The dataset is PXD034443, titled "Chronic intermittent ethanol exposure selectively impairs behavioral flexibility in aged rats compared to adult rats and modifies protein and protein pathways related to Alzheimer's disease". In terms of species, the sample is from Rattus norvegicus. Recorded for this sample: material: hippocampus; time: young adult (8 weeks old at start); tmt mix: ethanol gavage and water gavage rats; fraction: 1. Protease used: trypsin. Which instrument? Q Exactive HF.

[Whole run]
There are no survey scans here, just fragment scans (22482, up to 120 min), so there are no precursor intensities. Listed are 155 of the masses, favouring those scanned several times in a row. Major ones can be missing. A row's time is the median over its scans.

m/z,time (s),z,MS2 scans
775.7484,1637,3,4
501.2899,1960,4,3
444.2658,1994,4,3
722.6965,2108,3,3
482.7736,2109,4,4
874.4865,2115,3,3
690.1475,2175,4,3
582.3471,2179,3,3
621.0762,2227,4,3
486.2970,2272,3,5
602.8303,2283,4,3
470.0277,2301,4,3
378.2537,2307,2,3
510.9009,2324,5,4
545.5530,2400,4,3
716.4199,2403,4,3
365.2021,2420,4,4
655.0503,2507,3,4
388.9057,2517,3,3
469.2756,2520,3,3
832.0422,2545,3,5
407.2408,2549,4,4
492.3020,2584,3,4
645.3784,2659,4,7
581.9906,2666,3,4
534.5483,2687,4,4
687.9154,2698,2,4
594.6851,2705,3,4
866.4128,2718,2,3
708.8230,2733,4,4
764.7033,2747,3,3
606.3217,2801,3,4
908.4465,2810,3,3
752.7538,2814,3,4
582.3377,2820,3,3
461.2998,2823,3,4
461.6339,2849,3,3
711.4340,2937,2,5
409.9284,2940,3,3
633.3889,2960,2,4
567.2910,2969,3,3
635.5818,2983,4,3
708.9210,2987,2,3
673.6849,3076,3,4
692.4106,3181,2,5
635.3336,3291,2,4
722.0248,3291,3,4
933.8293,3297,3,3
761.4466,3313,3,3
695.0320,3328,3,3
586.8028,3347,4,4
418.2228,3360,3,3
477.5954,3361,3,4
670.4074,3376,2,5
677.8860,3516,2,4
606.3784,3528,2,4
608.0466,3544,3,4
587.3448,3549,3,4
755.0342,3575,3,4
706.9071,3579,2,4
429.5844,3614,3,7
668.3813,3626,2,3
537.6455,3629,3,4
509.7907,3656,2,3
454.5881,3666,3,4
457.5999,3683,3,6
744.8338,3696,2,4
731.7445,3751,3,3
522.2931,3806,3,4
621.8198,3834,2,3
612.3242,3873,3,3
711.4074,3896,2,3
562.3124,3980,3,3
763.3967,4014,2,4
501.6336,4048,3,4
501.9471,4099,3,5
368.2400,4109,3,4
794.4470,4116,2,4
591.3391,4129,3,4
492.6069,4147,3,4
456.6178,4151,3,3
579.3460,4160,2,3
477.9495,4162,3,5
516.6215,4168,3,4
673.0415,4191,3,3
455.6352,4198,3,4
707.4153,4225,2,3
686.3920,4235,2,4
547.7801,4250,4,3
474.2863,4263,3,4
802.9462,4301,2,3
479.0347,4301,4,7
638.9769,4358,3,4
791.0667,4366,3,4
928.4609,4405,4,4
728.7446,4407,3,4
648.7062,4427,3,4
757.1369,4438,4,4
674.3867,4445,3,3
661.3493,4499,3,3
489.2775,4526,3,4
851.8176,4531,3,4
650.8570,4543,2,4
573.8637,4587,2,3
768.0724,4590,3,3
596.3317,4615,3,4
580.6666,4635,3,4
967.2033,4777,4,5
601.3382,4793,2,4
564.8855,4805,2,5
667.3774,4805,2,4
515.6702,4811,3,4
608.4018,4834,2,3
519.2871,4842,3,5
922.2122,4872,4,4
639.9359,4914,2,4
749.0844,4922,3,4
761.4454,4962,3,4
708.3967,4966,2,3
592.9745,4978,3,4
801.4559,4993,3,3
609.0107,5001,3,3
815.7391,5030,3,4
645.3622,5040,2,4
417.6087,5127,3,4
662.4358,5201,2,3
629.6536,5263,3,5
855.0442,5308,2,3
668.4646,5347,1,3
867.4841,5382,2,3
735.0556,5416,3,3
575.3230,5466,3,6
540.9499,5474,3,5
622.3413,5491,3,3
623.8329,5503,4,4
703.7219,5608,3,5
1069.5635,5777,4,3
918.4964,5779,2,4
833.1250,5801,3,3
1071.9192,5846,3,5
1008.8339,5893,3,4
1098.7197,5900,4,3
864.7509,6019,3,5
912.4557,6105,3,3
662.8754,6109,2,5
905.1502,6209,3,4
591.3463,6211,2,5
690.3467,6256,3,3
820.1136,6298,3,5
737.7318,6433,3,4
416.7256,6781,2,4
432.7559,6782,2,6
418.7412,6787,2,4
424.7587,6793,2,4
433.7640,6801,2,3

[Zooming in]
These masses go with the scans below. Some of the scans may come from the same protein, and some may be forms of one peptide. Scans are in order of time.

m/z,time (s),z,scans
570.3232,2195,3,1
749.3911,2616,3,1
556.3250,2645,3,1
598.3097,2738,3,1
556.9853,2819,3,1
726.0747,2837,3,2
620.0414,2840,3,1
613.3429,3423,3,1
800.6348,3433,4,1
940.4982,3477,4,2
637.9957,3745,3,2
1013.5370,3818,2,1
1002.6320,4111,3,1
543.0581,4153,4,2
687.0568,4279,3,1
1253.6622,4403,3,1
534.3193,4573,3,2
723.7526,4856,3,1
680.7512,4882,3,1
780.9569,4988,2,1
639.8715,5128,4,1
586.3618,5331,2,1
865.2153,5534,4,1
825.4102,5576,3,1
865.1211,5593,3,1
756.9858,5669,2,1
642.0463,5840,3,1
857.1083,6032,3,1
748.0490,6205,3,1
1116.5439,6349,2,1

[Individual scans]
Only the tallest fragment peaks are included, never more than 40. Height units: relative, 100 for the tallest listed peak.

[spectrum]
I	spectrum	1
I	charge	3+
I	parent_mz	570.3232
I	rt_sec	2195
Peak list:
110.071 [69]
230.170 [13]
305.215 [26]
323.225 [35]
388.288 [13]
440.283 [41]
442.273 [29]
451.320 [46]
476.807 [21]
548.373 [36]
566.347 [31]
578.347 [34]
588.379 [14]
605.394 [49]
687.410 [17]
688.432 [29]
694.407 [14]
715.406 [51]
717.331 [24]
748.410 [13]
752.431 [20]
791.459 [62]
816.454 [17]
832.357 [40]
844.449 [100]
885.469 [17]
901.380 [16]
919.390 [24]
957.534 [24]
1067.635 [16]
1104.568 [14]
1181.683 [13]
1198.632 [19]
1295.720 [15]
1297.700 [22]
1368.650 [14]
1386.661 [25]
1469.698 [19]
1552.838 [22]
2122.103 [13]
Peaks accounted for: y1 +K[+304.2071] 451.320, y2 +P 548.373, y3 +G 605.394, y4 +M[+15.9949] 752.431, b3 +[+304.2071]-ATT 578.347, b4 +H 715.406, b5 +E 844.449, b6 +I 957.534, b7 +M[+15.9949] 1104.568, y4-CH4SO 688.432, a4 687.410, a5 816.454, imm. H 110.071, cleaved tag 305.215
Candidate: [+304.2071]-ATTHEIM[+15.9949]GPK[+304.2071], 0.99
Source protein: Phosphatidylinositol-binding clathrin assembly protein (Picalm, O55012)

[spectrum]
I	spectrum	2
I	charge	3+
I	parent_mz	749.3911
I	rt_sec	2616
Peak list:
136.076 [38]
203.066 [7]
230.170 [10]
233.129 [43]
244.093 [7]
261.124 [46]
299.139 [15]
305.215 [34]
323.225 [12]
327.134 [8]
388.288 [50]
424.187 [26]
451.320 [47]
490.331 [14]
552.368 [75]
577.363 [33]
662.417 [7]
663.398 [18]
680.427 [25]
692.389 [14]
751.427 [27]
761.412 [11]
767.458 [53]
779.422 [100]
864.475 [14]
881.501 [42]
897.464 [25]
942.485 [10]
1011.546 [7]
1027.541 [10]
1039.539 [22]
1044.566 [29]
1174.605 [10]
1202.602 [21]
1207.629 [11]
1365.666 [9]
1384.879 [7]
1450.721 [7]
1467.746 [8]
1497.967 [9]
Peaks accounted for: y1 +K[+304.2071] 451.320, y2 +T 552.368, y3 +Q 680.427, y4 +S 767.458, y5 +N 881.501, y6 +Y 1044.566, y7 +Y 1207.629, y9 +PY 1467.746, b2 +SD 203.066, b5 +SGK[+304.2071] 779.422, b7 +PY 1039.539, b8 +Y 1202.602, b9 +Y 1365.666, y3-H2O 662.417, y3-NH3 663.398, y5-NH3 864.475, y6-NH3 1027.541, y9-NH3 1450.721, b5-H2O 761.412, a5 751.427, a7 1011.546, a8 1174.605, internal PY-CO 233.129, internal PY 261.124, internal YY-CO 299.139, internal YY 327.134, internal PYY 424.187, internal GK[+304.2071] 490.331, internal SGK[+304.2071] 577.363, internal DSGK[+304.2071] 692.389, imm. Y 136.076, cleaved tag 305.215
Candidate: SDSGK[+304.2071]PYYYNSQTK[+304.2071], 0.99
Source protein: Pre-mRNA processing factor 40 homolog A (Prpf40a, A0A8I5ZVY5)

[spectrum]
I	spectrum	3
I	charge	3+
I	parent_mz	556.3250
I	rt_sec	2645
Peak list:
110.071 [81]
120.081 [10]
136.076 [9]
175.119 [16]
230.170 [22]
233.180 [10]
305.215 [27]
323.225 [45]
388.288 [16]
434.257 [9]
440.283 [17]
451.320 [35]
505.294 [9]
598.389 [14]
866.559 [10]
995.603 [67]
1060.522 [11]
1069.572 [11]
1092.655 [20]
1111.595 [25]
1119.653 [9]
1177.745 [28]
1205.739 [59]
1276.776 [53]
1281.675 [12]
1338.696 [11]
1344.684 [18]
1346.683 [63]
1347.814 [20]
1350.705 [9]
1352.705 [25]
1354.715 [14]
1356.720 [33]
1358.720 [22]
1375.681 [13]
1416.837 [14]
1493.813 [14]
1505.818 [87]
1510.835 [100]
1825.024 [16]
Peaks accounted for: y1 +R 175.119, b1 +[+304.2071]-E 434.257, b3 +EK[+304.2071] 995.603, b4 +P 1092.655, b5 +L 1205.739, b6 +A 1276.776, a5 1177.745, cleaved tag 305.215
Candidate: [+304.2071]-EEK[+304.2071]PLAESR, 0.55; another sequence or form, 0.45
Source protein: Cilia- and flagella-associated protein 251 (A0ABK0LK42), if the peptide is right

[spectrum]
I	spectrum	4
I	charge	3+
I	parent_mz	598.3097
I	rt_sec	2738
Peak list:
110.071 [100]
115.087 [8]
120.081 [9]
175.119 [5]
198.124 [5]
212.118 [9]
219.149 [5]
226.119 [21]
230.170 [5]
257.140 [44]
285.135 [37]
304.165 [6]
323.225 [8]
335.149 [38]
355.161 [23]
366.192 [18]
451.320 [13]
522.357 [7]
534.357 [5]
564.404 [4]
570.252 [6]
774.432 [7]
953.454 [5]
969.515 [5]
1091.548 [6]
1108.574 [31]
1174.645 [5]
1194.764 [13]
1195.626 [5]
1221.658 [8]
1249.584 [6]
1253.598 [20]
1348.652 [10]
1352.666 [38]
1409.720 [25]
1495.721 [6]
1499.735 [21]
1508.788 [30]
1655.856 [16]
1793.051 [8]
Peaks accounted for: y1 +R 175.119, y2 +C[+57.0215] 335.149, y6 1108.574, y7 +L 1221.658, y9 +GM 1409.720, y10 +V 1508.788, y11 +F 1655.856, b2 +HF 285.135, y6-NH3 1091.548, b3-H2O 366.192, a2 257.140, internal FVG 304.165, internal PEK[+304.2071]D 774.432, imm. H 110.071, imm. F 120.081
Candidate: HFVGMLPEK[+304.2071]DC[+57.0215]R, 0.99
Source protein: Destrin (Dstn, Q7M0E3)

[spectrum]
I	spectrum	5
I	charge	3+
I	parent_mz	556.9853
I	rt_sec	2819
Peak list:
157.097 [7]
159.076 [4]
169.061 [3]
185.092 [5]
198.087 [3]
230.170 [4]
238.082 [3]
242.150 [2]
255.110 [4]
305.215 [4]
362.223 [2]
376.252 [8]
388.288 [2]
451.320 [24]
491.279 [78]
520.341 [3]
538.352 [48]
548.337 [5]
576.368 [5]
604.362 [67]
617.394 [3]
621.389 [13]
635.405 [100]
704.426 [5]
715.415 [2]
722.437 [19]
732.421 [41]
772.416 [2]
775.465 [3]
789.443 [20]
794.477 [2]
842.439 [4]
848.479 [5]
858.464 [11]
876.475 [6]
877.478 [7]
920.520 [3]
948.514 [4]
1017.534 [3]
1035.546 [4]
Peaks accounted for: y1 +K[+304.2071] 451.320, y2 +S 538.352, y3 +P 635.405, y4 +S 722.437, b1 +[+304.2071]-A 376.252, b2 +D 491.279, b3 +L 604.362, b4 +Q 732.421, b5 +G 789.443, b6 +S 876.475, y2-H2O 520.341, y3-H2O 617.394, y4-H2O 704.426, y5-H2O 775.465, b5-NH3 772.416, b6-H2O 858.464, a3 576.368, a6 848.479, internal SP-CO 157.097, internal SA 159.076, internal SP 185.092, internal LQ 242.150, cleaved tag 305.215
Candidate: [+304.2071]-ADLQGSASPSK[+304.2071], 0.99
Source protein: Phosphofurin acidic cluster sorting protein 1 (Pacs1, O88588)

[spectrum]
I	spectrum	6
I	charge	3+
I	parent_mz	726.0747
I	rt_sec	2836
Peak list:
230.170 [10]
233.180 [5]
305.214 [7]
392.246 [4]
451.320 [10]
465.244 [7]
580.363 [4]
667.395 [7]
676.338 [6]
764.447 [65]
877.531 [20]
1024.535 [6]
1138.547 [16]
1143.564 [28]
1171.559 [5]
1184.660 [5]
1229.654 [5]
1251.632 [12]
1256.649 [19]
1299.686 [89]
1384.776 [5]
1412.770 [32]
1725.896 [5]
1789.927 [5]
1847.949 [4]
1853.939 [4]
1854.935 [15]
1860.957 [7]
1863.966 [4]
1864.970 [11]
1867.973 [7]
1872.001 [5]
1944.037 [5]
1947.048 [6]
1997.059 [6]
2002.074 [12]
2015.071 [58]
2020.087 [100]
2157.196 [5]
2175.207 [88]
Peaks accounted for: y1 +K[+304.2071] 451.320, y2 +E 580.363, y3 +S 667.395, y4 +P 764.447, y5 +I 877.531, b1 +[+304.2071]-S 392.246, b5 1184.660, b6 +D 1299.686, b7 +I 1412.770, b10 +PSE 1725.896, a7 1384.776, cleaved tag 305.214
Candidate: [+304.2071]-SAC[+57.0215]K[+304.2071]EDIPSEK[+304.2071], 0.99
Source protein: Astrocytic phosphoprotein PEA-15 (Pea15, Q5U318)

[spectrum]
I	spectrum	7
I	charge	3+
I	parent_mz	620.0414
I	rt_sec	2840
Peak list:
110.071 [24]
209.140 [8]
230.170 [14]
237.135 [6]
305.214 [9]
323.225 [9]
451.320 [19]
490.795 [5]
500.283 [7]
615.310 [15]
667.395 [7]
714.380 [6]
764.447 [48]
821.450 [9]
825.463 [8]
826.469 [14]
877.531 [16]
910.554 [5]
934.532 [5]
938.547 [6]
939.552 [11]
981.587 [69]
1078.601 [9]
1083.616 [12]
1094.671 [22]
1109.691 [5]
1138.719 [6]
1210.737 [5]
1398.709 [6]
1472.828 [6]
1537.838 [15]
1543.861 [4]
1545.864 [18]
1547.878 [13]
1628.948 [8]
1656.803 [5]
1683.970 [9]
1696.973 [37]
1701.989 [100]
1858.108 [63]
Against scan 6, this peptide measures about 318.10 Da lighter. Recurring here: that scan's y1, y3, y4 and y5. Shifted by that mass: scan 6's b6 to 981.587 (b3 here), b7 to 1094.671 (b4 here).
Peaks accounted for: y1 +K[+304.2071] 451.320, y3 +SE 667.395, y4 +P 764.447, y5 +I 877.531, b3 +[+304.2071]-K[+304.2071]ED 981.587, b4 +I 1094.671, precursor 1858.108, cleaved tag 305.214
Candidate: [+304.2071]-K[+304.2071]EDIPSEK[+304.2071], 0.98
Source protein: Astrocytic phosphoprotein PEA-15 (Pea15, Q5U318)

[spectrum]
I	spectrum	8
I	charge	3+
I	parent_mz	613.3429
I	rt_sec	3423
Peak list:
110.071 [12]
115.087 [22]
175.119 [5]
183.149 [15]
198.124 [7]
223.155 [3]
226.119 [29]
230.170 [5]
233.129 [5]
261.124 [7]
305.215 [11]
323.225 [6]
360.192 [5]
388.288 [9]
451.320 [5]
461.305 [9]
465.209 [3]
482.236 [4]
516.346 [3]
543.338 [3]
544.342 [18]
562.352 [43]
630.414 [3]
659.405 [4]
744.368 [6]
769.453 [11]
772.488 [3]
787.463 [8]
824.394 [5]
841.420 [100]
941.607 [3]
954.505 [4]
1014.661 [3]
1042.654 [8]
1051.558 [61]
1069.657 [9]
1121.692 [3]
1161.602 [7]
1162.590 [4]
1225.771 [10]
Peaks accounted for: y1 +R 175.119, y4 +YGS 482.236, y6 +YV 744.368, y7 +P 841.420, y8 +I 954.505, y9 +P 1051.558, b2 +EK[+304.2071] 562.352, b3 +P 659.405, b4 +Q 787.463, y4-NH3 465.209, y7-NH3 824.394, y10-H2O 1161.602, y10-NH3 1162.590, b2-H2O 544.342, b4-H2O 769.453, internal PQ-CO 198.124, internal PQ 226.119, internal PY-CO 233.129, internal PY 261.124, internal PYV 360.192, cleaved tag 305.215
Candidate: EK[+304.2071]PQPIPYVYGSR, 0.99
Source protein: Glucose-6-phosphate 1-dehydrogenase (G6pdx, P05370)

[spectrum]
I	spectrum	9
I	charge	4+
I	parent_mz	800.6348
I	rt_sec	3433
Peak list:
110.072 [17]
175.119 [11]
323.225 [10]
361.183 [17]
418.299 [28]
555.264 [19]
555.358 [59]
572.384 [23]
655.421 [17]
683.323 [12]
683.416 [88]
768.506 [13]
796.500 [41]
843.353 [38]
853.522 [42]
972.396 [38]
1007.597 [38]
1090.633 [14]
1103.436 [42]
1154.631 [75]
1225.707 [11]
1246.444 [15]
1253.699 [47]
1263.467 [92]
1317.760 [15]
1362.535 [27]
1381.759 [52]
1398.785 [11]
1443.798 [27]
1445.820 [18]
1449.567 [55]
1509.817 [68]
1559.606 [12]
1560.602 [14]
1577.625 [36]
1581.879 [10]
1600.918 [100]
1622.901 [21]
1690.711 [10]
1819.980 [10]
Peaks accounted for: y1 +R 175.119, y3 +GE 361.183, y5 +GH 555.264, y6 +Q 683.323, y7 +C[+57.0215] 843.353, y8 +E 972.396, y9 +M 1103.436, y10 +C[+57.0215] 1263.467, y11 +V 1362.535, y12 +S 1449.567, y13 +Q 1577.625, y14 +I 1690.711, b1 +[+304.2071]-I 418.299, b2 +H 555.358, b3 +Q 683.416, b4 +I 796.500, b5 +G 853.522, b7 +PG 1007.597, b8 +M[+15.9949] 1154.631, b9 +V 1253.699, b10 +Q 1381.759, b11 +Q 1509.817, b12 +I 1622.901, y10-NH3 1246.444, y13-H2O 1559.606, y13-NH3 1560.602, b8-CH4SO 1090.633, b10-CH4SO 1317.760, b11-CH4SO 1445.820, b14-H2O 1819.980, a3 655.421, a4 768.506, a9 1225.707, imm. H 110.072
Candidate: [+304.2071]-IHQIGPGM[+15.9949]VQQIQSVC[+57.0215]MEC[+57.0215]QGHGER, 0.99
Source protein: DnaJ homolog subfamily A member 1 (Dnaja1, P63036)

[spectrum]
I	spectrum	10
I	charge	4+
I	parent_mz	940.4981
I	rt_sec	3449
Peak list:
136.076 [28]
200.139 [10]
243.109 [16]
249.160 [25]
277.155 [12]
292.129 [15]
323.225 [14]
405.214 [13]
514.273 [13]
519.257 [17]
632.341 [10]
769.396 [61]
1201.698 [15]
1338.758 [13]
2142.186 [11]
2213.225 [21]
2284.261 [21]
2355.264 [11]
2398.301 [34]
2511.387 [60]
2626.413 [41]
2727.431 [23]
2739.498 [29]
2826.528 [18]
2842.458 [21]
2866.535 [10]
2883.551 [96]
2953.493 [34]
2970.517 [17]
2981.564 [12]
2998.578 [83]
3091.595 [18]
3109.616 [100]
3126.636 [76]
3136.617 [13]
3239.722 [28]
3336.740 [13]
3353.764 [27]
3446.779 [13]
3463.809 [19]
Peaks accounted for: y5 514.273, y8 +PSA 769.396, y9 +K[+304.2071] 1201.698, y10 +H 1338.758, imm. Y 136.076
Candidate: [+304.2071]-IYQNIQDGSLDLNAAESGVQHK[+304.2071]PSAPQGGR, 0.60; another sequence or form, 0.40
Source protein: Ras-related protein Rab-14 (Rab14, P61107), if the peptide is right

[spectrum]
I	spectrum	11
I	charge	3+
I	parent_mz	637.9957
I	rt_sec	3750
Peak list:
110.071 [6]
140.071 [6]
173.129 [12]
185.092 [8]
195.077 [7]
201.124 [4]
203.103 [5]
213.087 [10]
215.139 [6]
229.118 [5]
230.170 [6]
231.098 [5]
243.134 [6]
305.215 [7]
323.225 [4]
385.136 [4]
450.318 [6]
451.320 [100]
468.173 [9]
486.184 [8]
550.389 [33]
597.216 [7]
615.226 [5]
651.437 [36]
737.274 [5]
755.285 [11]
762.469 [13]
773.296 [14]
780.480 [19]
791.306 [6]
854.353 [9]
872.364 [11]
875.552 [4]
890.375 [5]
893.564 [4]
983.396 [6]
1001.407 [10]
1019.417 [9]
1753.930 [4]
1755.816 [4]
Peaks accounted for: y1 +K[+304.2071] 451.320, y2 +V 550.389, y3 +T 651.437, y4 +E 780.480, y5 +I 893.564, b2 +ET 231.098, b8 791.306, b9 +V 890.375, b10 +E 1019.417, y4-H2O 762.469, y5-H2O 875.552, b2-H2O 213.087, b4-H2O 385.136, b5-H2O 486.184, b6-H2O 615.226, b8-H2O 773.296, b9-H2O 872.364, b10-H2O 1001.407, a2 203.103, internal TV-CO 173.129, internal TV 201.124, internal EI-CO 215.139, internal VE 229.118, internal EI 243.134, cleaved tag 305.215
Candidate: ETDGTEGTVEIETVK[+304.2071], 0.99
Source protein: Protein phosphatase 1E (Ppm1e, Q80Z30)

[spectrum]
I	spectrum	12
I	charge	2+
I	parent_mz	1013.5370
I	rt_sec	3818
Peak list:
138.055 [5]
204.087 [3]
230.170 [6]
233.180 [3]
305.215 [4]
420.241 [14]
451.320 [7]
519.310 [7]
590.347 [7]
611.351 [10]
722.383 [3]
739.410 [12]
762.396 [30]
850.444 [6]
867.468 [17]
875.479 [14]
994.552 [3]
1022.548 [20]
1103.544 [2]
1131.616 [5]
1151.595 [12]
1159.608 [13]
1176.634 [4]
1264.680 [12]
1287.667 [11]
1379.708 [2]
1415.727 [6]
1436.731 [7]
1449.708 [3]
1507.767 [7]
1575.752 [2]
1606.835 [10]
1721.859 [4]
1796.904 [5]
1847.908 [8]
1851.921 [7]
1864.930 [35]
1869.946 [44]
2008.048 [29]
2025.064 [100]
Peaks accounted for: y1 +K[+304.2071] 451.320, y2 +C[+57.0215] 611.351, y3 +Q 739.410, y4 +Q 867.468, y6 +FH 1151.595, y7 +I 1264.680, y8 +D 1379.708, y9 +G 1436.731, y10 +A 1507.767, y11 +V 1606.835, b1 +[+304.2071]-D 420.241, b2 +V 519.310, b3 +A 590.347, b5 +GD 762.396, b6 +I 875.479, b7 +F 1022.548, b8 +H 1159.608, b9 +Q 1287.667, b10 +Q 1415.727, b11 +C[+57.0215] 1575.752, y3-NH3 722.383, y4-NH3 850.444, a7 994.552, a8 1131.616, cleaved tag 305.215
Candidate: [+304.2071]-DVAGDIFHQQC[+57.0215]K[+304.2071], 0.99
Source protein: Glucose-6-phosphate 1-dehydrogenase (G6pdx, P05370)

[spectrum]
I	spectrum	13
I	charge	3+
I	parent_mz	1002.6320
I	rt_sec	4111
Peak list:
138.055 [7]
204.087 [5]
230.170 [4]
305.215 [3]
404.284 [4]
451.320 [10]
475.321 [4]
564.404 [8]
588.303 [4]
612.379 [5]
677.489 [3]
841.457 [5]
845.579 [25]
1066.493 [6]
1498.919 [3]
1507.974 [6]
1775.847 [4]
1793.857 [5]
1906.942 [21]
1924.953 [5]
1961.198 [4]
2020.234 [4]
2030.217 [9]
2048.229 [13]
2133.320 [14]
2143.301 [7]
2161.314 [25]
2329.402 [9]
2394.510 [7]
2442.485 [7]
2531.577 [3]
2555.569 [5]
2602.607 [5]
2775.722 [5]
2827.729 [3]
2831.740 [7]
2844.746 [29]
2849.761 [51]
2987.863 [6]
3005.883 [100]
Peaks accounted for: y1 +K[+304.2071] 451.320, y2 +L 564.404, y3 +I 677.489, y5 +PA 845.579, y12 1498.919, y17 2394.510, y18 +H 2531.577, y19 +A 2602.607, b1 +[+304.2071]-V 404.284, b2 +A 475.321, b3 +H 612.379, b8 1507.974, b13 1961.198, b14 +S 2048.229, b15 +I 2161.314, b17 +PA 2329.402, b18 +I 2442.485, b19 +L 2555.569, b14-H2O 2030.217, b15-H2O 2143.301, a14 2020.234, a15 2133.320, precursor 3005.883, cleaved tag 305.215
Candidate: [+304.2071]-VAHPIRPK[+304.2071]PPSATSIPAILK[+304.2071], 0.99
Source protein: Pre-mRNA-processing factor 19 (Prpf19, Q9JMJ4)

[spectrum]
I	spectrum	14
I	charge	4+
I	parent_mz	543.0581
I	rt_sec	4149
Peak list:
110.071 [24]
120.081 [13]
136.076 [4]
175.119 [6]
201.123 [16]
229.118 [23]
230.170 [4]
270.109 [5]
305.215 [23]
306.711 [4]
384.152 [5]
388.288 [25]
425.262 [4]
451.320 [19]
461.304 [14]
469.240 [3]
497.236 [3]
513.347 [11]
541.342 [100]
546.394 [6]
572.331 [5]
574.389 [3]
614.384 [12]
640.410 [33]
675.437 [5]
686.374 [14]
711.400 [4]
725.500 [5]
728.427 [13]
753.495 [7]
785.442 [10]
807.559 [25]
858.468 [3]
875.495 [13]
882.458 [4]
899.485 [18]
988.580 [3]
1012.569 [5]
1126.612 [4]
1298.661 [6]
Peaks accounted for: y1 +R 175.119, y3 +HL 425.262, y4 +F 572.331, y5 +N 686.374, y6 +V 785.442, y7 +N 899.485, y8 +L 1012.569, y9 +N 1126.612, y11 +GD 1298.661, b2 +VE 229.118, y7-NH3 882.458, a2 201.123, internal PGD 270.109, internal PGDN 384.152, internal PGDNL 497.236, internal ELK[+304.2071] 675.437, imm. H 110.071, imm. F 120.081, cleaved tag 305.215
Candidate: VELK[+304.2071]PGDNLNVNFHLR, 0.99
Source protein: Complement C3 (C3, P01026)

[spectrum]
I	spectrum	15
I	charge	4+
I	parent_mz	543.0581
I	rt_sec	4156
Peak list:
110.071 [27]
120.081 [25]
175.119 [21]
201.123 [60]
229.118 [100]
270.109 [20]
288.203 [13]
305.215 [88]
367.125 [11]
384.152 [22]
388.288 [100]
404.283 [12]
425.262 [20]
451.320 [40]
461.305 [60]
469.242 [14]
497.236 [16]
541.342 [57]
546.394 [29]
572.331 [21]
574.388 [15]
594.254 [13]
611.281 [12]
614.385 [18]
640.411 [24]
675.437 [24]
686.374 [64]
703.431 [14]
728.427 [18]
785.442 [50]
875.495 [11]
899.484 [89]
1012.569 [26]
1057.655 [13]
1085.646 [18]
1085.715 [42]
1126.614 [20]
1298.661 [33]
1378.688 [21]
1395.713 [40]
Same precursor as scan 14 and at about the same time. Recurring here: scan 14's y3, y4, y5, y6, y7, y8, y9 and y11.
Peaks accounted for: y1 +R 175.119, y2 +L 288.203, y3 +H 425.262, y4 +F 572.331, y5 +N 686.374, y6 +V 785.442, y7 +N 899.484, y8 +L 1012.569, y9 +N 1126.614, y11 +GD 1298.661, y12 +P 1395.713, b2 +VE 229.118, y12-NH3 1378.688, a2 201.123, internal PGD 270.109, internal PGDN 384.152, internal PGDNL 497.236, internal LK[+304.2071] 546.394, internal PGDNLN 611.281, internal ELK[+304.2071] 675.437, imm. H 110.071, imm. F 120.081, cleaved tag 305.215
Candidate: VELK[+304.2071]PGDNLNVNFHLR, 0.99
Source protein: Complement C3 (C3, P01026)

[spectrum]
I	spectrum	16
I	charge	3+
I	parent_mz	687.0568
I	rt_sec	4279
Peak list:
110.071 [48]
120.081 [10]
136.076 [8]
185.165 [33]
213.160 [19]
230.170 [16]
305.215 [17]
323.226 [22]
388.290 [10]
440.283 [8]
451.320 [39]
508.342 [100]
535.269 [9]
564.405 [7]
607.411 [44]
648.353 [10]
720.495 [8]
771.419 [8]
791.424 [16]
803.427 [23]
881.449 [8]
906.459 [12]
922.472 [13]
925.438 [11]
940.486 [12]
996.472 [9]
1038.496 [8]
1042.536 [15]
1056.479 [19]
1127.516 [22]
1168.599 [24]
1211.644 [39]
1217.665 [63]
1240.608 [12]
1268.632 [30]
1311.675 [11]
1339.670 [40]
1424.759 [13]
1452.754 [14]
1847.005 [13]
Peaks accounted for: y1 +K[+304.2071] 451.320, y2 +G 508.342, y3 +V 607.411, y4 +L 720.495, y15 1847.005, b2 +VL 213.160, b7 771.419, b10 +PSS 1042.536, b12 +PE 1268.632, b13 +A 1339.670, b14 +L 1452.754, a2 185.165, a13 1311.675, a14 1424.759, cleaved tag 305.215
Candidate: VLMDGVRPSSPEALVGK[+304.2071], 0.99
Source protein: Complement C3 (C3, P01026)

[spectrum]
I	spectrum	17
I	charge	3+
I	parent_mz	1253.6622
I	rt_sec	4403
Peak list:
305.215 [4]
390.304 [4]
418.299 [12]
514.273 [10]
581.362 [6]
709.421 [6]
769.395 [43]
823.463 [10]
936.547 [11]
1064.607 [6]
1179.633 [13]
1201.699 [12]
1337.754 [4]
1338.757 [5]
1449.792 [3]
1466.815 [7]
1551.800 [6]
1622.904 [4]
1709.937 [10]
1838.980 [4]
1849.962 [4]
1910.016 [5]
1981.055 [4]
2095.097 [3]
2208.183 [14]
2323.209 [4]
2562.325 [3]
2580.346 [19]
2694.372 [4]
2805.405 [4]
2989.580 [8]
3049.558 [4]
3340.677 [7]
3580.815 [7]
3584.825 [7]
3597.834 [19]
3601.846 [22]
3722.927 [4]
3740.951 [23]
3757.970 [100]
Peaks accounted for: y5 514.273, y8 +PSA 769.395, y9 +K[+304.2071] 1201.699, y10 +H 1338.757, y11 +Q 1466.815, y13 +GV 1622.904, y14 +S 1709.937, y15 +E 1838.980, y16 +A 1910.016, y17 +A 1981.055, y18 +N 2095.097, y19 +L 2208.183, y20 +D 2323.209, y23 +GSL 2580.346, b1 +[+304.2071]-I 418.299, b2 +Y 581.362, b3 +Q 709.421, b4 +N 823.463, b5 +I 936.547, b6 +Q 1064.607, b7 +D 1179.633, b11 1551.800, b14 +LNA 1849.962, y11-NH3 1449.792, y23-H2O 2562.325, y25-H2O 2805.405, a1 390.304, cleaved tag 305.215
Candidate: [+304.2071]-IYQNIQDGSLDLNAAESGVQHK[+304.2071]PSAPQGGR, 0.99
Source protein: Ras-related protein Rab-14 (Rab14, P61107)

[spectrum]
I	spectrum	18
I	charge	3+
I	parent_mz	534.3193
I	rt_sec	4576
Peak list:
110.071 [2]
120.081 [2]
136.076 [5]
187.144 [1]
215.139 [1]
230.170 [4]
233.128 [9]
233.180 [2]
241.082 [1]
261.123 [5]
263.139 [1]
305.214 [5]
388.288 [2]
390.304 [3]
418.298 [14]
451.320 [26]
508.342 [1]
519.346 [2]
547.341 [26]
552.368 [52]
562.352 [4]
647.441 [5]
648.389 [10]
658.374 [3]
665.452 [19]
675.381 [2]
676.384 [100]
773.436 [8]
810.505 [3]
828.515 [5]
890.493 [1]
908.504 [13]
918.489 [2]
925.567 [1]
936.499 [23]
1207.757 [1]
Peaks accounted for: y1 +K[+304.2071] 451.320, y2 +T 552.368, y3 +L 665.452, y4 +Y 828.515, y5 +P 925.567, b1 +[+304.2071]-L 418.298, b2 +E 547.341, b3 +E 676.384, b4 +P 773.436, b5 +Y 936.499, y3-H2O 647.441, y4-H2O 810.505, b3-H2O 658.374, b5-H2O 918.489, a1 390.304, a2 519.346, a3 648.389, a5 908.504, internal LT-CO 187.144, internal LT 215.139, internal PY-CO 233.128, internal PY 261.123, imm. Y 136.076, cleaved tag 305.214
Candidate: [+304.2071]-LEEPYLTK[+304.2071], 0.99
Source protein: Complement C3 (C3, P01026)

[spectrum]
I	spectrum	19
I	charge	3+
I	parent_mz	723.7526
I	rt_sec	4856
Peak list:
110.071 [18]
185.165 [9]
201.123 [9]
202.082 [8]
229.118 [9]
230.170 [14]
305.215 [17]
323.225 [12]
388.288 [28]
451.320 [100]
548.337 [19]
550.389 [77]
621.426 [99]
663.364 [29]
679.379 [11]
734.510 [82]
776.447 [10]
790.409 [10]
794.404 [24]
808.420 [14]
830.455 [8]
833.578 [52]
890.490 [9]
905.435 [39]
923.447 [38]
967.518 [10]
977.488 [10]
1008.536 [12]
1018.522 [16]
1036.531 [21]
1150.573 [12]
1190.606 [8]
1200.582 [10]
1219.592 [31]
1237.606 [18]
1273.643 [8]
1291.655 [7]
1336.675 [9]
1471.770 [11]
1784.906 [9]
Peaks accounted for: y1 +K[+304.2071] 451.320, y2 +V 550.389, y3 +A 621.426, y4 +I 734.510, y5 +V 833.578, b4 808.420, b5 +D 923.447, b6 +L 1036.531, b7 +N 1150.573, b8 +S 1237.606, b9 +V 1336.675, b4-H2O 790.409, b5-H2O 905.435, b6-H2O 1018.522, b8-H2O 1219.592, a6 1008.536, internal DL-CO 201.123, internal NS 202.082, internal DL 229.118, internal DK[+304.2071] 548.337, internal DK[+304.2071]D 663.364, internal MDK[+304.2071] 679.379, internal DK[+304.2071]DL 776.447, internal MDK[+304.2071]D 794.404, cleaved tag 305.215
Candidate: EMDK[+304.2071]DLNSVVIAVK[+304.2071], 0.99
Source protein: Phosphofurin acidic cluster sorting protein 1 (Pacs1, O88588)

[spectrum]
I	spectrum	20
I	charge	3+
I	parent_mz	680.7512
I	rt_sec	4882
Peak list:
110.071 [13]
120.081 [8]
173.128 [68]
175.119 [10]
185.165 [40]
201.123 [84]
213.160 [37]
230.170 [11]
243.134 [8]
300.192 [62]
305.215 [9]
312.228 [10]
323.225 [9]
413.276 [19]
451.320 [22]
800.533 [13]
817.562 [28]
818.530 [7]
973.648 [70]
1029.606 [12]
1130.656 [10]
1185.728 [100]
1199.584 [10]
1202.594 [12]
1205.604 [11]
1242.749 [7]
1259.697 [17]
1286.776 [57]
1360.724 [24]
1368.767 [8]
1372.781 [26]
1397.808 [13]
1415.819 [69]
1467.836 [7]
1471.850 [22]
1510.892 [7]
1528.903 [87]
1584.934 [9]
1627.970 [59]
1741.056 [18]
Peaks accounted for: y1 +R 175.119, y4 +PIK[+304.2071] 817.562, y6 +GV 973.648, y8 +PD 1185.728, y9 +T 1286.776, y10 +E 1415.819, y11 +I 1528.903, y12 +V 1627.970, y13 +I 1741.056, b2 +TV 201.123, b3 +V 300.192, b4 +I 413.276, y4-NH3 800.533, y10-H2O 1397.808, y11-H2O 1510.892, a2 173.128, internal VI-CO 185.165, internal VI 213.160, internal IE 243.134, internal VVI 312.228, cleaved tag 305.215
Candidate: TVVIVIETPDGVPIK[+304.2071]R, 0.99
Source protein: Complement C3 (C3, P01026)

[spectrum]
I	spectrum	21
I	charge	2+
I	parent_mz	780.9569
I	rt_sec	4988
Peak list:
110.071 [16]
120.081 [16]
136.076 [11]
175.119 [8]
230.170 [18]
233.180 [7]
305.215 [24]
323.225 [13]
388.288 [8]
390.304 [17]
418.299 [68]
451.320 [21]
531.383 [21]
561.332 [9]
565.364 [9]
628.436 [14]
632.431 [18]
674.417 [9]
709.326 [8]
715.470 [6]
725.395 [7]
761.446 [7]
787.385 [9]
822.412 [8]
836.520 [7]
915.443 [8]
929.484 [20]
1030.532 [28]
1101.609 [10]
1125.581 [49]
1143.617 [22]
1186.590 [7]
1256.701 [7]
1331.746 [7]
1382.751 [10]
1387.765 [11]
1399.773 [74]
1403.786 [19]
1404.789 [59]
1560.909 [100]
Peaks accounted for: y1 +K[+304.2071] 451.320, y2 +N 565.364, y3 +C[+57.0215] 725.395, y5 +FG 929.484, y6 +T 1030.532, y7 +L 1143.617, b1 +[+304.2071]-L 418.299, b2 +L 531.383, b3 +T 632.431, b5 +FG 836.520, a1 390.304, precursor 1560.909, imm. F 120.081, cleaved tag 305.215
Candidate: [+304.2071]-LLTFGC[+57.0215]NK[+304.2071], 0.99
Source protein: Serine/threonine-protein kinase Nek9 (Nek9, A0A8I6AQL7)

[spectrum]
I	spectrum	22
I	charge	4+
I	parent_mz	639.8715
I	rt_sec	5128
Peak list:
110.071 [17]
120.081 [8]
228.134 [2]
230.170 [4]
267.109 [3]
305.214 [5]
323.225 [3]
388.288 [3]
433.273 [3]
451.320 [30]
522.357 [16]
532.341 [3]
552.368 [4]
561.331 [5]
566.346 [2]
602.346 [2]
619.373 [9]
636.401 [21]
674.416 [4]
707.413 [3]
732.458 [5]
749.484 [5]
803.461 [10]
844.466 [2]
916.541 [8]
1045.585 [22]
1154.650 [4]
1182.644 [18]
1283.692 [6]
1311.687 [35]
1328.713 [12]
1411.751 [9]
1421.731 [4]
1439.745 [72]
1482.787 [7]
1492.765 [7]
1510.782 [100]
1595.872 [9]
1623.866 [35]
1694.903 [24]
Peaks accounted for: y1 +K[+304.2071] 451.320, y2 +A 522.357, y3 +N 636.401, y4 +L 749.484, b1 +[+304.2071]-Q 433.273, b2 +Q 561.331, b3 +L 674.416, b4 +E 803.461, b5 +L 916.541, b6 +E 1045.585, b7 +H 1182.644, b8 +E 1311.687, b9 +Q 1439.745, b10 +A 1510.782, b11 +L 1623.866, b12 +A 1694.903, y3-NH3 619.373, y4-NH3 732.458, b9-H2O 1421.731, b10-H2O 1492.765, a7 1154.650, a8 1283.692, a9 1411.751, a10 1482.787, a11 1595.872, internal LN 228.134, internal EH 267.109, imm. H 110.071, cleaved tag 305.214
Candidate: [+304.2071]-QQLELEHEQALAILNAK[+304.2071], 0.99
Source protein: RIMS-binding protein 2 (Rimbp2, Q9JIR1)

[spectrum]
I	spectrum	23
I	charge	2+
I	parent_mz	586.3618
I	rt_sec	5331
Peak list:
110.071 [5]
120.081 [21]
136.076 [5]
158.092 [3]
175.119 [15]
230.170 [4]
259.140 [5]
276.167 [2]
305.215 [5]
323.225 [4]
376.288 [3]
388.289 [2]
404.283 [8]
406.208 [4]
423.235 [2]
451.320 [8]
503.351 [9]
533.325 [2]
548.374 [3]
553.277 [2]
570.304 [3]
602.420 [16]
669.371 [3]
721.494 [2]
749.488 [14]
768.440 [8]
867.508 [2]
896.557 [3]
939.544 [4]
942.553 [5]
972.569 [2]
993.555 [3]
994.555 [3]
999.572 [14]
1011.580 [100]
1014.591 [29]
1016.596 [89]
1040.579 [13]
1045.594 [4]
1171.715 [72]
Peaks accounted for: y1 +R 175.119, y2 +T 276.167, y3 +F 423.235, y4 +F 570.304, y5 +V 669.371, y6 +V 768.440, b1 +[+304.2071]-V 404.283, b2 +V 503.351, b3 +V 602.420, b4 +F 749.488, b5 +F 896.557, y1-NH3 158.092, y2-NH3 259.140, y3-NH3 406.208, y4-NH3 553.277, a1 376.288, a4 721.494, precursor 1171.715, imm. F 120.081, cleaved tag 305.215
Candidate: [+304.2071]-VVVFFTR, 0.99
Source protein: SPRY domain containing 3 (Spryd3, F1M7P8)

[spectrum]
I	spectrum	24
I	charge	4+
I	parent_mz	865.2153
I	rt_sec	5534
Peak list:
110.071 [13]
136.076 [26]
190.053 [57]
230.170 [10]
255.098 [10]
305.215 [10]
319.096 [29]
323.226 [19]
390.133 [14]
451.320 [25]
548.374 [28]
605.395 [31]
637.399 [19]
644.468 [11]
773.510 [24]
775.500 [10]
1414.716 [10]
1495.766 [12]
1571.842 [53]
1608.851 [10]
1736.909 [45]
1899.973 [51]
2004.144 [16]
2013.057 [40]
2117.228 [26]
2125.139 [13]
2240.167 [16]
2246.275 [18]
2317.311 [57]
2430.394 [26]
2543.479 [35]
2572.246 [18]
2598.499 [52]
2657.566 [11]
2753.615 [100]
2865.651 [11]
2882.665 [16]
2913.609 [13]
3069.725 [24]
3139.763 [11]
Peaks accounted for: y1 +K[+304.2071] 451.320, y2 +W 637.399, y10 1571.842, y11 +K[+304.2071] 2004.144, y12 +L 2117.228, y13 +E 2246.275, y14 +A 2317.311, y15 +L 2430.394, y16 +L 2543.479, y18 +PL 2753.615, y19 +E 2882.665, y22 +AGE 3139.763, b1 +[+42.0106]-M[+15.9949] 190.053, b2 +E 319.096, b3 +A 390.133, y19-NH3 2865.651, b2-CH4SO 255.098, b23-NH3(2+) 1495.766, imm. H 110.071, cleaved tag 305.215
Candidate: [+42.0106]-M[+15.9949]EAGEEPLLLAELK[+304.2071]PGRPHQFDWK[+304.2071], 0.99
Source protein: WD repeat and SOCS box-containing protein 2 (Wsb2, Q66HE3)

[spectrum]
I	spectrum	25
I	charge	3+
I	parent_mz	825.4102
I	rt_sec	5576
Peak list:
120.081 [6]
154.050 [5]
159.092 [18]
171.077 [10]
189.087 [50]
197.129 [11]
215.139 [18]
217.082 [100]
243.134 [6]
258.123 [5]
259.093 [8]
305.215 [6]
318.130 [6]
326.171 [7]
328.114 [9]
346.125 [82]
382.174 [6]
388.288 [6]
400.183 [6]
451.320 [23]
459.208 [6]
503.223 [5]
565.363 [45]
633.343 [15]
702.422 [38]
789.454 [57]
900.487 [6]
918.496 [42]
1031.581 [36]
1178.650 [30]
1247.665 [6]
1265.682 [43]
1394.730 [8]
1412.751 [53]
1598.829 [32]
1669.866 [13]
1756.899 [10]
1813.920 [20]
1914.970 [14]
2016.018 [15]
Peaks accounted for: y1 +K[+304.2071] 451.320, y2 +N 565.363, y3 +H 702.422, y4 +S 789.454, y5 +E 918.496, y6 +L 1031.581, y7 +F 1178.650, y8 +S 1265.682, y8(2+) 633.343, y9 +F 1412.751, y10 +W 1598.829, y11 +A 1669.866, y12 +S 1756.899, y13 +G 1813.920, y14 +T 1914.970, y15 +T 2016.018, b2 +SE 217.082, b3 +E 346.125, b4 +I 459.208, y5-H2O 900.487, y8-H2O 1247.665, y9-H2O 1394.730, b3-H2O 328.114, a2 189.087, a3 318.130, internal IT-H2O 197.129, internal IT 215.139, internal EI 243.134, internal AW 258.123, internal EE 259.093, internal FSF 382.174, imm. F 120.081, imm. W 159.092, cleaved tag 305.215
Candidate: SEEITTGSAWFSFLESHNK[+304.2071], 0.99
Source protein: Astrocytic phosphoprotein PEA-15 (Pea15, Q5U318)

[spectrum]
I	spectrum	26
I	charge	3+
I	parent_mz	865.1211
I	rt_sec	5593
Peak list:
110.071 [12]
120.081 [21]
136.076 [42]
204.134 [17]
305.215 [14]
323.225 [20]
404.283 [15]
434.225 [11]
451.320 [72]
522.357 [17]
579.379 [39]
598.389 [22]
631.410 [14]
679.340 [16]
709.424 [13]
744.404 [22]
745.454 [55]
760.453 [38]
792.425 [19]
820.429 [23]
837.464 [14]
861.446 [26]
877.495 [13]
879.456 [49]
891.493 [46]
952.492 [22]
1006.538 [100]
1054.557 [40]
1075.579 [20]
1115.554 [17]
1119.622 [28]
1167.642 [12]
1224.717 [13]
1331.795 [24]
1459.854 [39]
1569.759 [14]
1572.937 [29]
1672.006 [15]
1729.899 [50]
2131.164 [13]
Peaks accounted for: y1 +K[+304.2071] 451.320, y2 +F 598.389, b3 +[+304.2071]-MEN 679.340, b4 +L 792.425, b5 +S 879.456, b7 +PV 1075.579, y3-NH3 709.424, b5-H2O 861.446, imm. F 120.081, imm. Y 136.076, cleaved tag 305.215
Candidate: [+304.2071]-MENLSPVYSGLENEQFK[+304.2071], 0.90
Source protein: Protein phosphatase 1E (Ppm1e, Q80Z30)

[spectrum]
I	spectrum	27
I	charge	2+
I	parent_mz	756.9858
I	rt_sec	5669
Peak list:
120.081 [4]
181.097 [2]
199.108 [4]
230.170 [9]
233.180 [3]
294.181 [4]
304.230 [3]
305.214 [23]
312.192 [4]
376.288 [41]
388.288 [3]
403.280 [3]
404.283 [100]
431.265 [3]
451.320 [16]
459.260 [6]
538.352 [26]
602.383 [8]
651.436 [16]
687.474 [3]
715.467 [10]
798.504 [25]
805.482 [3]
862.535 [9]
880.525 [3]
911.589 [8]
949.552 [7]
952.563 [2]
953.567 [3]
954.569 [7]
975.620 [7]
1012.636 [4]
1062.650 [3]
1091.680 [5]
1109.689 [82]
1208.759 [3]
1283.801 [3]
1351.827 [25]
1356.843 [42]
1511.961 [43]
Peaks accounted for: y1 +K[+304.2071] 451.320, y2 +S 538.352, y3 +L 651.436, y4 +F 798.504, y5 +I 911.589, y6 +T 1012.636, y7 +P 1109.689, b1 +[+304.2071]-V 404.283, b3 +PT 602.383, b4 +I 715.467, b5 +F 862.535, b6 +L 975.620, b7 +S 1062.650, y7-H2O 1091.680, a1 376.288, a4 687.474, internal PT-H2O 181.097, internal PT 199.108, internal PTI-H2O 294.181, internal PTI 312.192, internal PTIF 459.260, imm. F 120.081, cleaved tag 305.214
Candidate: [+304.2071]-VPTIFLSK[+304.2071], 0.99
Source protein: Phosphofurin acidic cluster sorting protein 1 (Pacs1, O88588)

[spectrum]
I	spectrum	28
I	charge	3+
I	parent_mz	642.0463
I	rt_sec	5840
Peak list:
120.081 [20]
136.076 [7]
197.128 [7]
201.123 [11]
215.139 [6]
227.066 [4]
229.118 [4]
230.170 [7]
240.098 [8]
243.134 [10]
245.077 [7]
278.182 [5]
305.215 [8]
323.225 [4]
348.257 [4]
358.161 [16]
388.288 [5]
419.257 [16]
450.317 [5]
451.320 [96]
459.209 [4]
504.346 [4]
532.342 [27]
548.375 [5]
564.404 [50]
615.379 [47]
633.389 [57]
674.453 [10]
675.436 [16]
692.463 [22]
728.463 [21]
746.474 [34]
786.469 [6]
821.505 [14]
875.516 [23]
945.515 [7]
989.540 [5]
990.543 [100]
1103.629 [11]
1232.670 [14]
Peaks accounted for: y1 +K[+304.2071] 451.320, y2 +L 564.404, y3 +Q 692.463, y4 +E 821.505, b1 +[+304.2071]-N 419.257, b2 +I 532.342, b3 +T 633.389, b4 +L 746.474, b5 +E 875.516, b6 +D 990.543, b7 +L 1103.629, b8 +E 1232.670, y3-H2O 674.453, y3-NH3 675.436, b3-H2O 615.379, b4-H2O 728.463, a2 504.346, internal IT-H2O 197.128, internal DL-CO 201.123, internal IT 215.139, internal ED-H2O 227.066, internal DL 229.118, internal LE 243.134, internal ED 245.077, internal LED 358.161, internal TLED 459.209, cleaved tag 305.215
Candidate: [+304.2071]-NITLEDLEQLK[+304.2071], 0.99
Source protein: Astrocytic phosphoprotein PEA-15 (Pea15, Q5U318)

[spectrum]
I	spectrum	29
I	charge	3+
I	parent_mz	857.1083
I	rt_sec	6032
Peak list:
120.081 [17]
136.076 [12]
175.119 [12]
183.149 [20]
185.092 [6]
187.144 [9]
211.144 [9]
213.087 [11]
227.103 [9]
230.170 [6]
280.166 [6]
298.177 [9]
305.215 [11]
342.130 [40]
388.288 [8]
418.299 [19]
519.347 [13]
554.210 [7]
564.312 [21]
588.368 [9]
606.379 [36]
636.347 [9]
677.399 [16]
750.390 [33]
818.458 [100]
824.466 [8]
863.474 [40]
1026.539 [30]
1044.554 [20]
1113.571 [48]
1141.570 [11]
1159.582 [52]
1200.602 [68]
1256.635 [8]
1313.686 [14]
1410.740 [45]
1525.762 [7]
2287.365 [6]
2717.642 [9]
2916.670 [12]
Peaks accounted for: y1 +R 175.119, y5 636.347, y6 +N 750.390, y7 +I 863.474, y8 +Y 1026.539, y9 +S 1113.571, y10 +S 1200.602, y11 +L 1313.686, y12 +P 1410.740, y13 +D 1525.762, b1 +[+304.2071]-L 418.299, b2 +T 519.347, b3 +S 606.379, b5 +PD 818.458, b7 +PE 1044.554, b8 +D 1159.582, b9 +P 1256.635, b3-H2O 588.368, b8-H2O 1141.570, internal PL-CO 183.149, internal SP 185.092, internal PL 211.144, internal PD 213.087, internal PE 227.103, internal PLS-H2O 280.166, internal PLS 298.177, internal DPE 342.130, internal PDPED 554.210, imm. Y 136.076, cleaved tag 305.215
Candidate: [+304.2071]-LTSPDPEDPLSSYINANYIR, 0.99
Source protein: Tyrosine-protein phosphatase non-receptor type 5 (Ptpn5, P35234)

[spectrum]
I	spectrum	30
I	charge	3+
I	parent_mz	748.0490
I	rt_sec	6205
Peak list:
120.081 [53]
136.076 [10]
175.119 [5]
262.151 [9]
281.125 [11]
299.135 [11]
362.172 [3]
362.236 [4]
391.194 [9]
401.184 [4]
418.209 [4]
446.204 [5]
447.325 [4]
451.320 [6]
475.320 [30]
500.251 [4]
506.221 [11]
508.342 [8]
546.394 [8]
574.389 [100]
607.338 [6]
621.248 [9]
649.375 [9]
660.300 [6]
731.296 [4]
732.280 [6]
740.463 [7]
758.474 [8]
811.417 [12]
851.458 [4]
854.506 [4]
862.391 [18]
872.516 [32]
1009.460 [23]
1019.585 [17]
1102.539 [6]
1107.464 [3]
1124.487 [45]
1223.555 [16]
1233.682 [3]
Peaks accounted for: y1 +R 175.119, y2 +S 262.151, y3 +E 391.194, y4 +N[+0.9840] 506.221, y5 +D 621.248, y7 +IQ 862.391, y8 +F 1009.460, y9 +D 1124.487, y10 +V 1223.555, b1 +[+304.2071]-G 362.236, b2 +L 475.320, b3 +V 574.389, b5 +PS 758.474, b6 +N 872.516, b7 +F 1019.585, b9 +VD 1233.682, y6-H2O 731.296, y6-NH3 732.280, y9-NH3 1107.464, b5-H2O 740.463, b6-H2O 854.506, a2 447.325, a3 546.394, internal PSN-H2O 281.125, internal PSN 299.135, internal FVD 362.172, internal PSNF 446.204, internal PSNFVD 660.300, imm. F 120.081
Candidate: [+304.2071]-GLVPSNFVDFIQDN[+0.9840]ESR, 0.99
Source protein: RIMS-binding protein 2 (Rimbp2, Q9JIR1)

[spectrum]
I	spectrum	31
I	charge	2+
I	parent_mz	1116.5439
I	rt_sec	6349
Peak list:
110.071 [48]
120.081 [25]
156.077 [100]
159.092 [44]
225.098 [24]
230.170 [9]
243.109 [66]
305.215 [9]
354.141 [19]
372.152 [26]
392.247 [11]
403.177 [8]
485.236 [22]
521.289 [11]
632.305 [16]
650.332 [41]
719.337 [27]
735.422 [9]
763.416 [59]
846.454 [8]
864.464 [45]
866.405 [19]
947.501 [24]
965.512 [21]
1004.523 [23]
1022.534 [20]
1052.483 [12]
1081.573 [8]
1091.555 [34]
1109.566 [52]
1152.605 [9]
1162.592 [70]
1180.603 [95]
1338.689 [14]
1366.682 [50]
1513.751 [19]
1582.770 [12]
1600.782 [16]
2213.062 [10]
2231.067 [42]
Peaks accounted for: y1 +H 156.077, y2 +S 243.109, y3 +E 372.152, y4 +L 485.236, y5 +F 632.305, y6 +S 719.337, y7 +F 866.405, y8 +W 1052.483, b1 +[+304.2071]-S 392.247, b2 +E 521.289, b3 +E 650.332, b4 +I 763.416, b5 +T 864.464, b6 +T 965.512, b7 +G 1022.534, b8 +S 1109.566, b9 +A 1180.603, b10 +W 1366.682, b11 +F 1513.751, b12 +S 1600.782, y2-H2O 225.098, y3-H2O 354.141, b5-H2O 846.454, b6-H2O 947.501, b7-H2O 1004.523, b8-H2O 1091.555, b9-H2O 1162.592, a4 735.422, a8 1081.573, a9 1152.605, a10 1338.689, imm. H 110.071, imm. F 120.081, imm. W 159.092, cleaved tag 305.215
Candidate: [+304.2071]-SEEITTGSAWFSFLESH, 0.99
Source protein: Astrocytic phosphoprotein PEA-15 (Pea15, Q5U318)

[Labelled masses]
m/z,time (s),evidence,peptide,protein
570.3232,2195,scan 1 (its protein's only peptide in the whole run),[+304.2071]-ATTHEIM[+15.9949]GPK[+304.2071],Picalm (rests on one peptide)
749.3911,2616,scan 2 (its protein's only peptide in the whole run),SDSGK[+304.2071]PYYYNSQTK[+304.2071],Prpf40a (rests on one peptide)
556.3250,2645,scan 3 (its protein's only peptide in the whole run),[+304.2071]-EEK[+304.2071]PLAESR (uncertain),"Cilia- and flagella-associated protein 251 (A0ABK0LK42), if the peptide is right (rests on one peptide)"
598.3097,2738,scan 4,HFVGMLPEK[+304.2071]DC[+57.0215]R,Dstn
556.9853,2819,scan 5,[+304.2071]-ADLQGSASPSK[+304.2071],Pacs1
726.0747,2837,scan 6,[+304.2071]-SAC[+57.0215]K[+304.2071]EDIPSEK[+304.2071],Pea15
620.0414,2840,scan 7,[+304.2071]-K[+304.2071]EDIPSEK[+304.2071],Pea15
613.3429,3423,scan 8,EK[+304.2071]PQPIPYVYGSR,G6pdx
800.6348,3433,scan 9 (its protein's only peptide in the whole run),[+304.2071]-IHQIGPGM[+15.9949]VQQIQSVC[+57.0215]MEC[+57.0215]QGHGER,Dnaja1 (rests on one peptide)
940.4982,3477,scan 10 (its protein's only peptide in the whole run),[+304.2071]-IYQNIQDGSLDLNAAESGVQHK[+304.2071]PSAPQGGR (uncertain),"Rab14, if the peptide is right (rests on one peptide)"
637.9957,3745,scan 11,ETDGTEGTVEIETVK[+304.2071],Ppm1e
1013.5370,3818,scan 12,[+304.2071]-DVAGDIFHQQC[+57.0215]K[+304.2071],G6pdx
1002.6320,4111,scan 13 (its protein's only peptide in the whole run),[+304.2071]-VAHPIRPK[+304.2071]PPSATSIPAILK[+304.2071],Prpf19 (rests on one peptide)
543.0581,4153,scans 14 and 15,VELK[+304.2071]PGDNLNVNFHLR,C3
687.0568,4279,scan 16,VLMDGVRPSSPEALVGK[+304.2071],C3
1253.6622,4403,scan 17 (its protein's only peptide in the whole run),[+304.2071]-IYQNIQDGSLDLNAAESGVQHK[+304.2071]PSAPQGGR,Rab14 (rests on one peptide)
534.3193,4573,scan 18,[+304.2071]-LEEPYLTK[+304.2071],C3
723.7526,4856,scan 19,EMDK[+304.2071]DLNSVVIAVK[+304.2071],Pacs1
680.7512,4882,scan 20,TVVIVIETPDGVPIK[+304.2071]R,C3
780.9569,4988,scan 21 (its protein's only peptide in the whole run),[+304.2071]-LLTFGC[+57.0215]NK[+304.2071],Nek9 (rests on one peptide)
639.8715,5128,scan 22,[+304.2071]-QQLELEHEQALAILNAK[+304.2071],Rimbp2
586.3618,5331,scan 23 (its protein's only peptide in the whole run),[+304.2071]-VVVFFTR,Spryd3 (rests on one peptide)
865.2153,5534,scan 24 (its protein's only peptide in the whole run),[+42.0106]-M[+15.9949]EAGEEPLLLAELK[+304.2071]PGRPHQFDWK[+304.2071],Wsb2 (rests on one peptide)
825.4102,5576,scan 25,SEEITTGSAWFSFLESHNK[+304.2071],Pea15
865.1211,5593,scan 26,[+304.2071]-MENLSPVYSGLENEQFK[+304.2071],Ppm1e
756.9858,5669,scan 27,[+304.2071]-VPTIFLSK[+304.2071],Pacs1
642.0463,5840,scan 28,[+304.2071]-NITLEDLEQLK[+304.2071],Pea15
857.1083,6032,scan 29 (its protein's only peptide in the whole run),[+304.2071]-LTSPDPEDPLSSYINANYIR,Ptpn5 (rests on one peptide)
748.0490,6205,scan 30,[+304.2071]-GLVPSNFVDFIQDN[+0.9840]ESR,Rimbp2
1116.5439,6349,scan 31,[+304.2071]-SEEITTGSAWFSFLESH,Pea15

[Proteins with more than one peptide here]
- Scans 5, 19 and 27: 3 peptides of Phosphofurin acidic cluster sorting protein 1 (Pacs1, O88588). These scans cover residues 131-144, 486-496 and 884-891 of its 961 residues.
- Scans 6, 7, 25, 28 and 31: 5 peptides of Astrocytic phosphoprotein PEA-15 (Pea15, Q5U318). These scans cover residues 14-54 of its 130 residues.
- Scans 8 and 12: 2 peptides of Glucose-6-phosphate 1-dehydrogenase (G6pdx, P05370). These scans cover residues 375-386 and 475-487 of its 515 residues.
- Scans 11 and 26: 2 peptides of Protein phosphatase 1E (Ppm1e, Q80Z30). These scans cover residues 183-197 and 638-654 of its 750 residues.
- Scans 14, 15, 16, 18 and 20: 4 peptides of Complement C3 (C3, P01026). These scans cover residues 162-177, 306-322, 462-477 and 1202-1209 of its 1663 residues.
- Scans 22 and 30: 2 peptides of RIMS-binding protein 2 (Rimbp2, Q9JIR1). These scans cover residues 9-25 and 219-235 of its 1049 residues.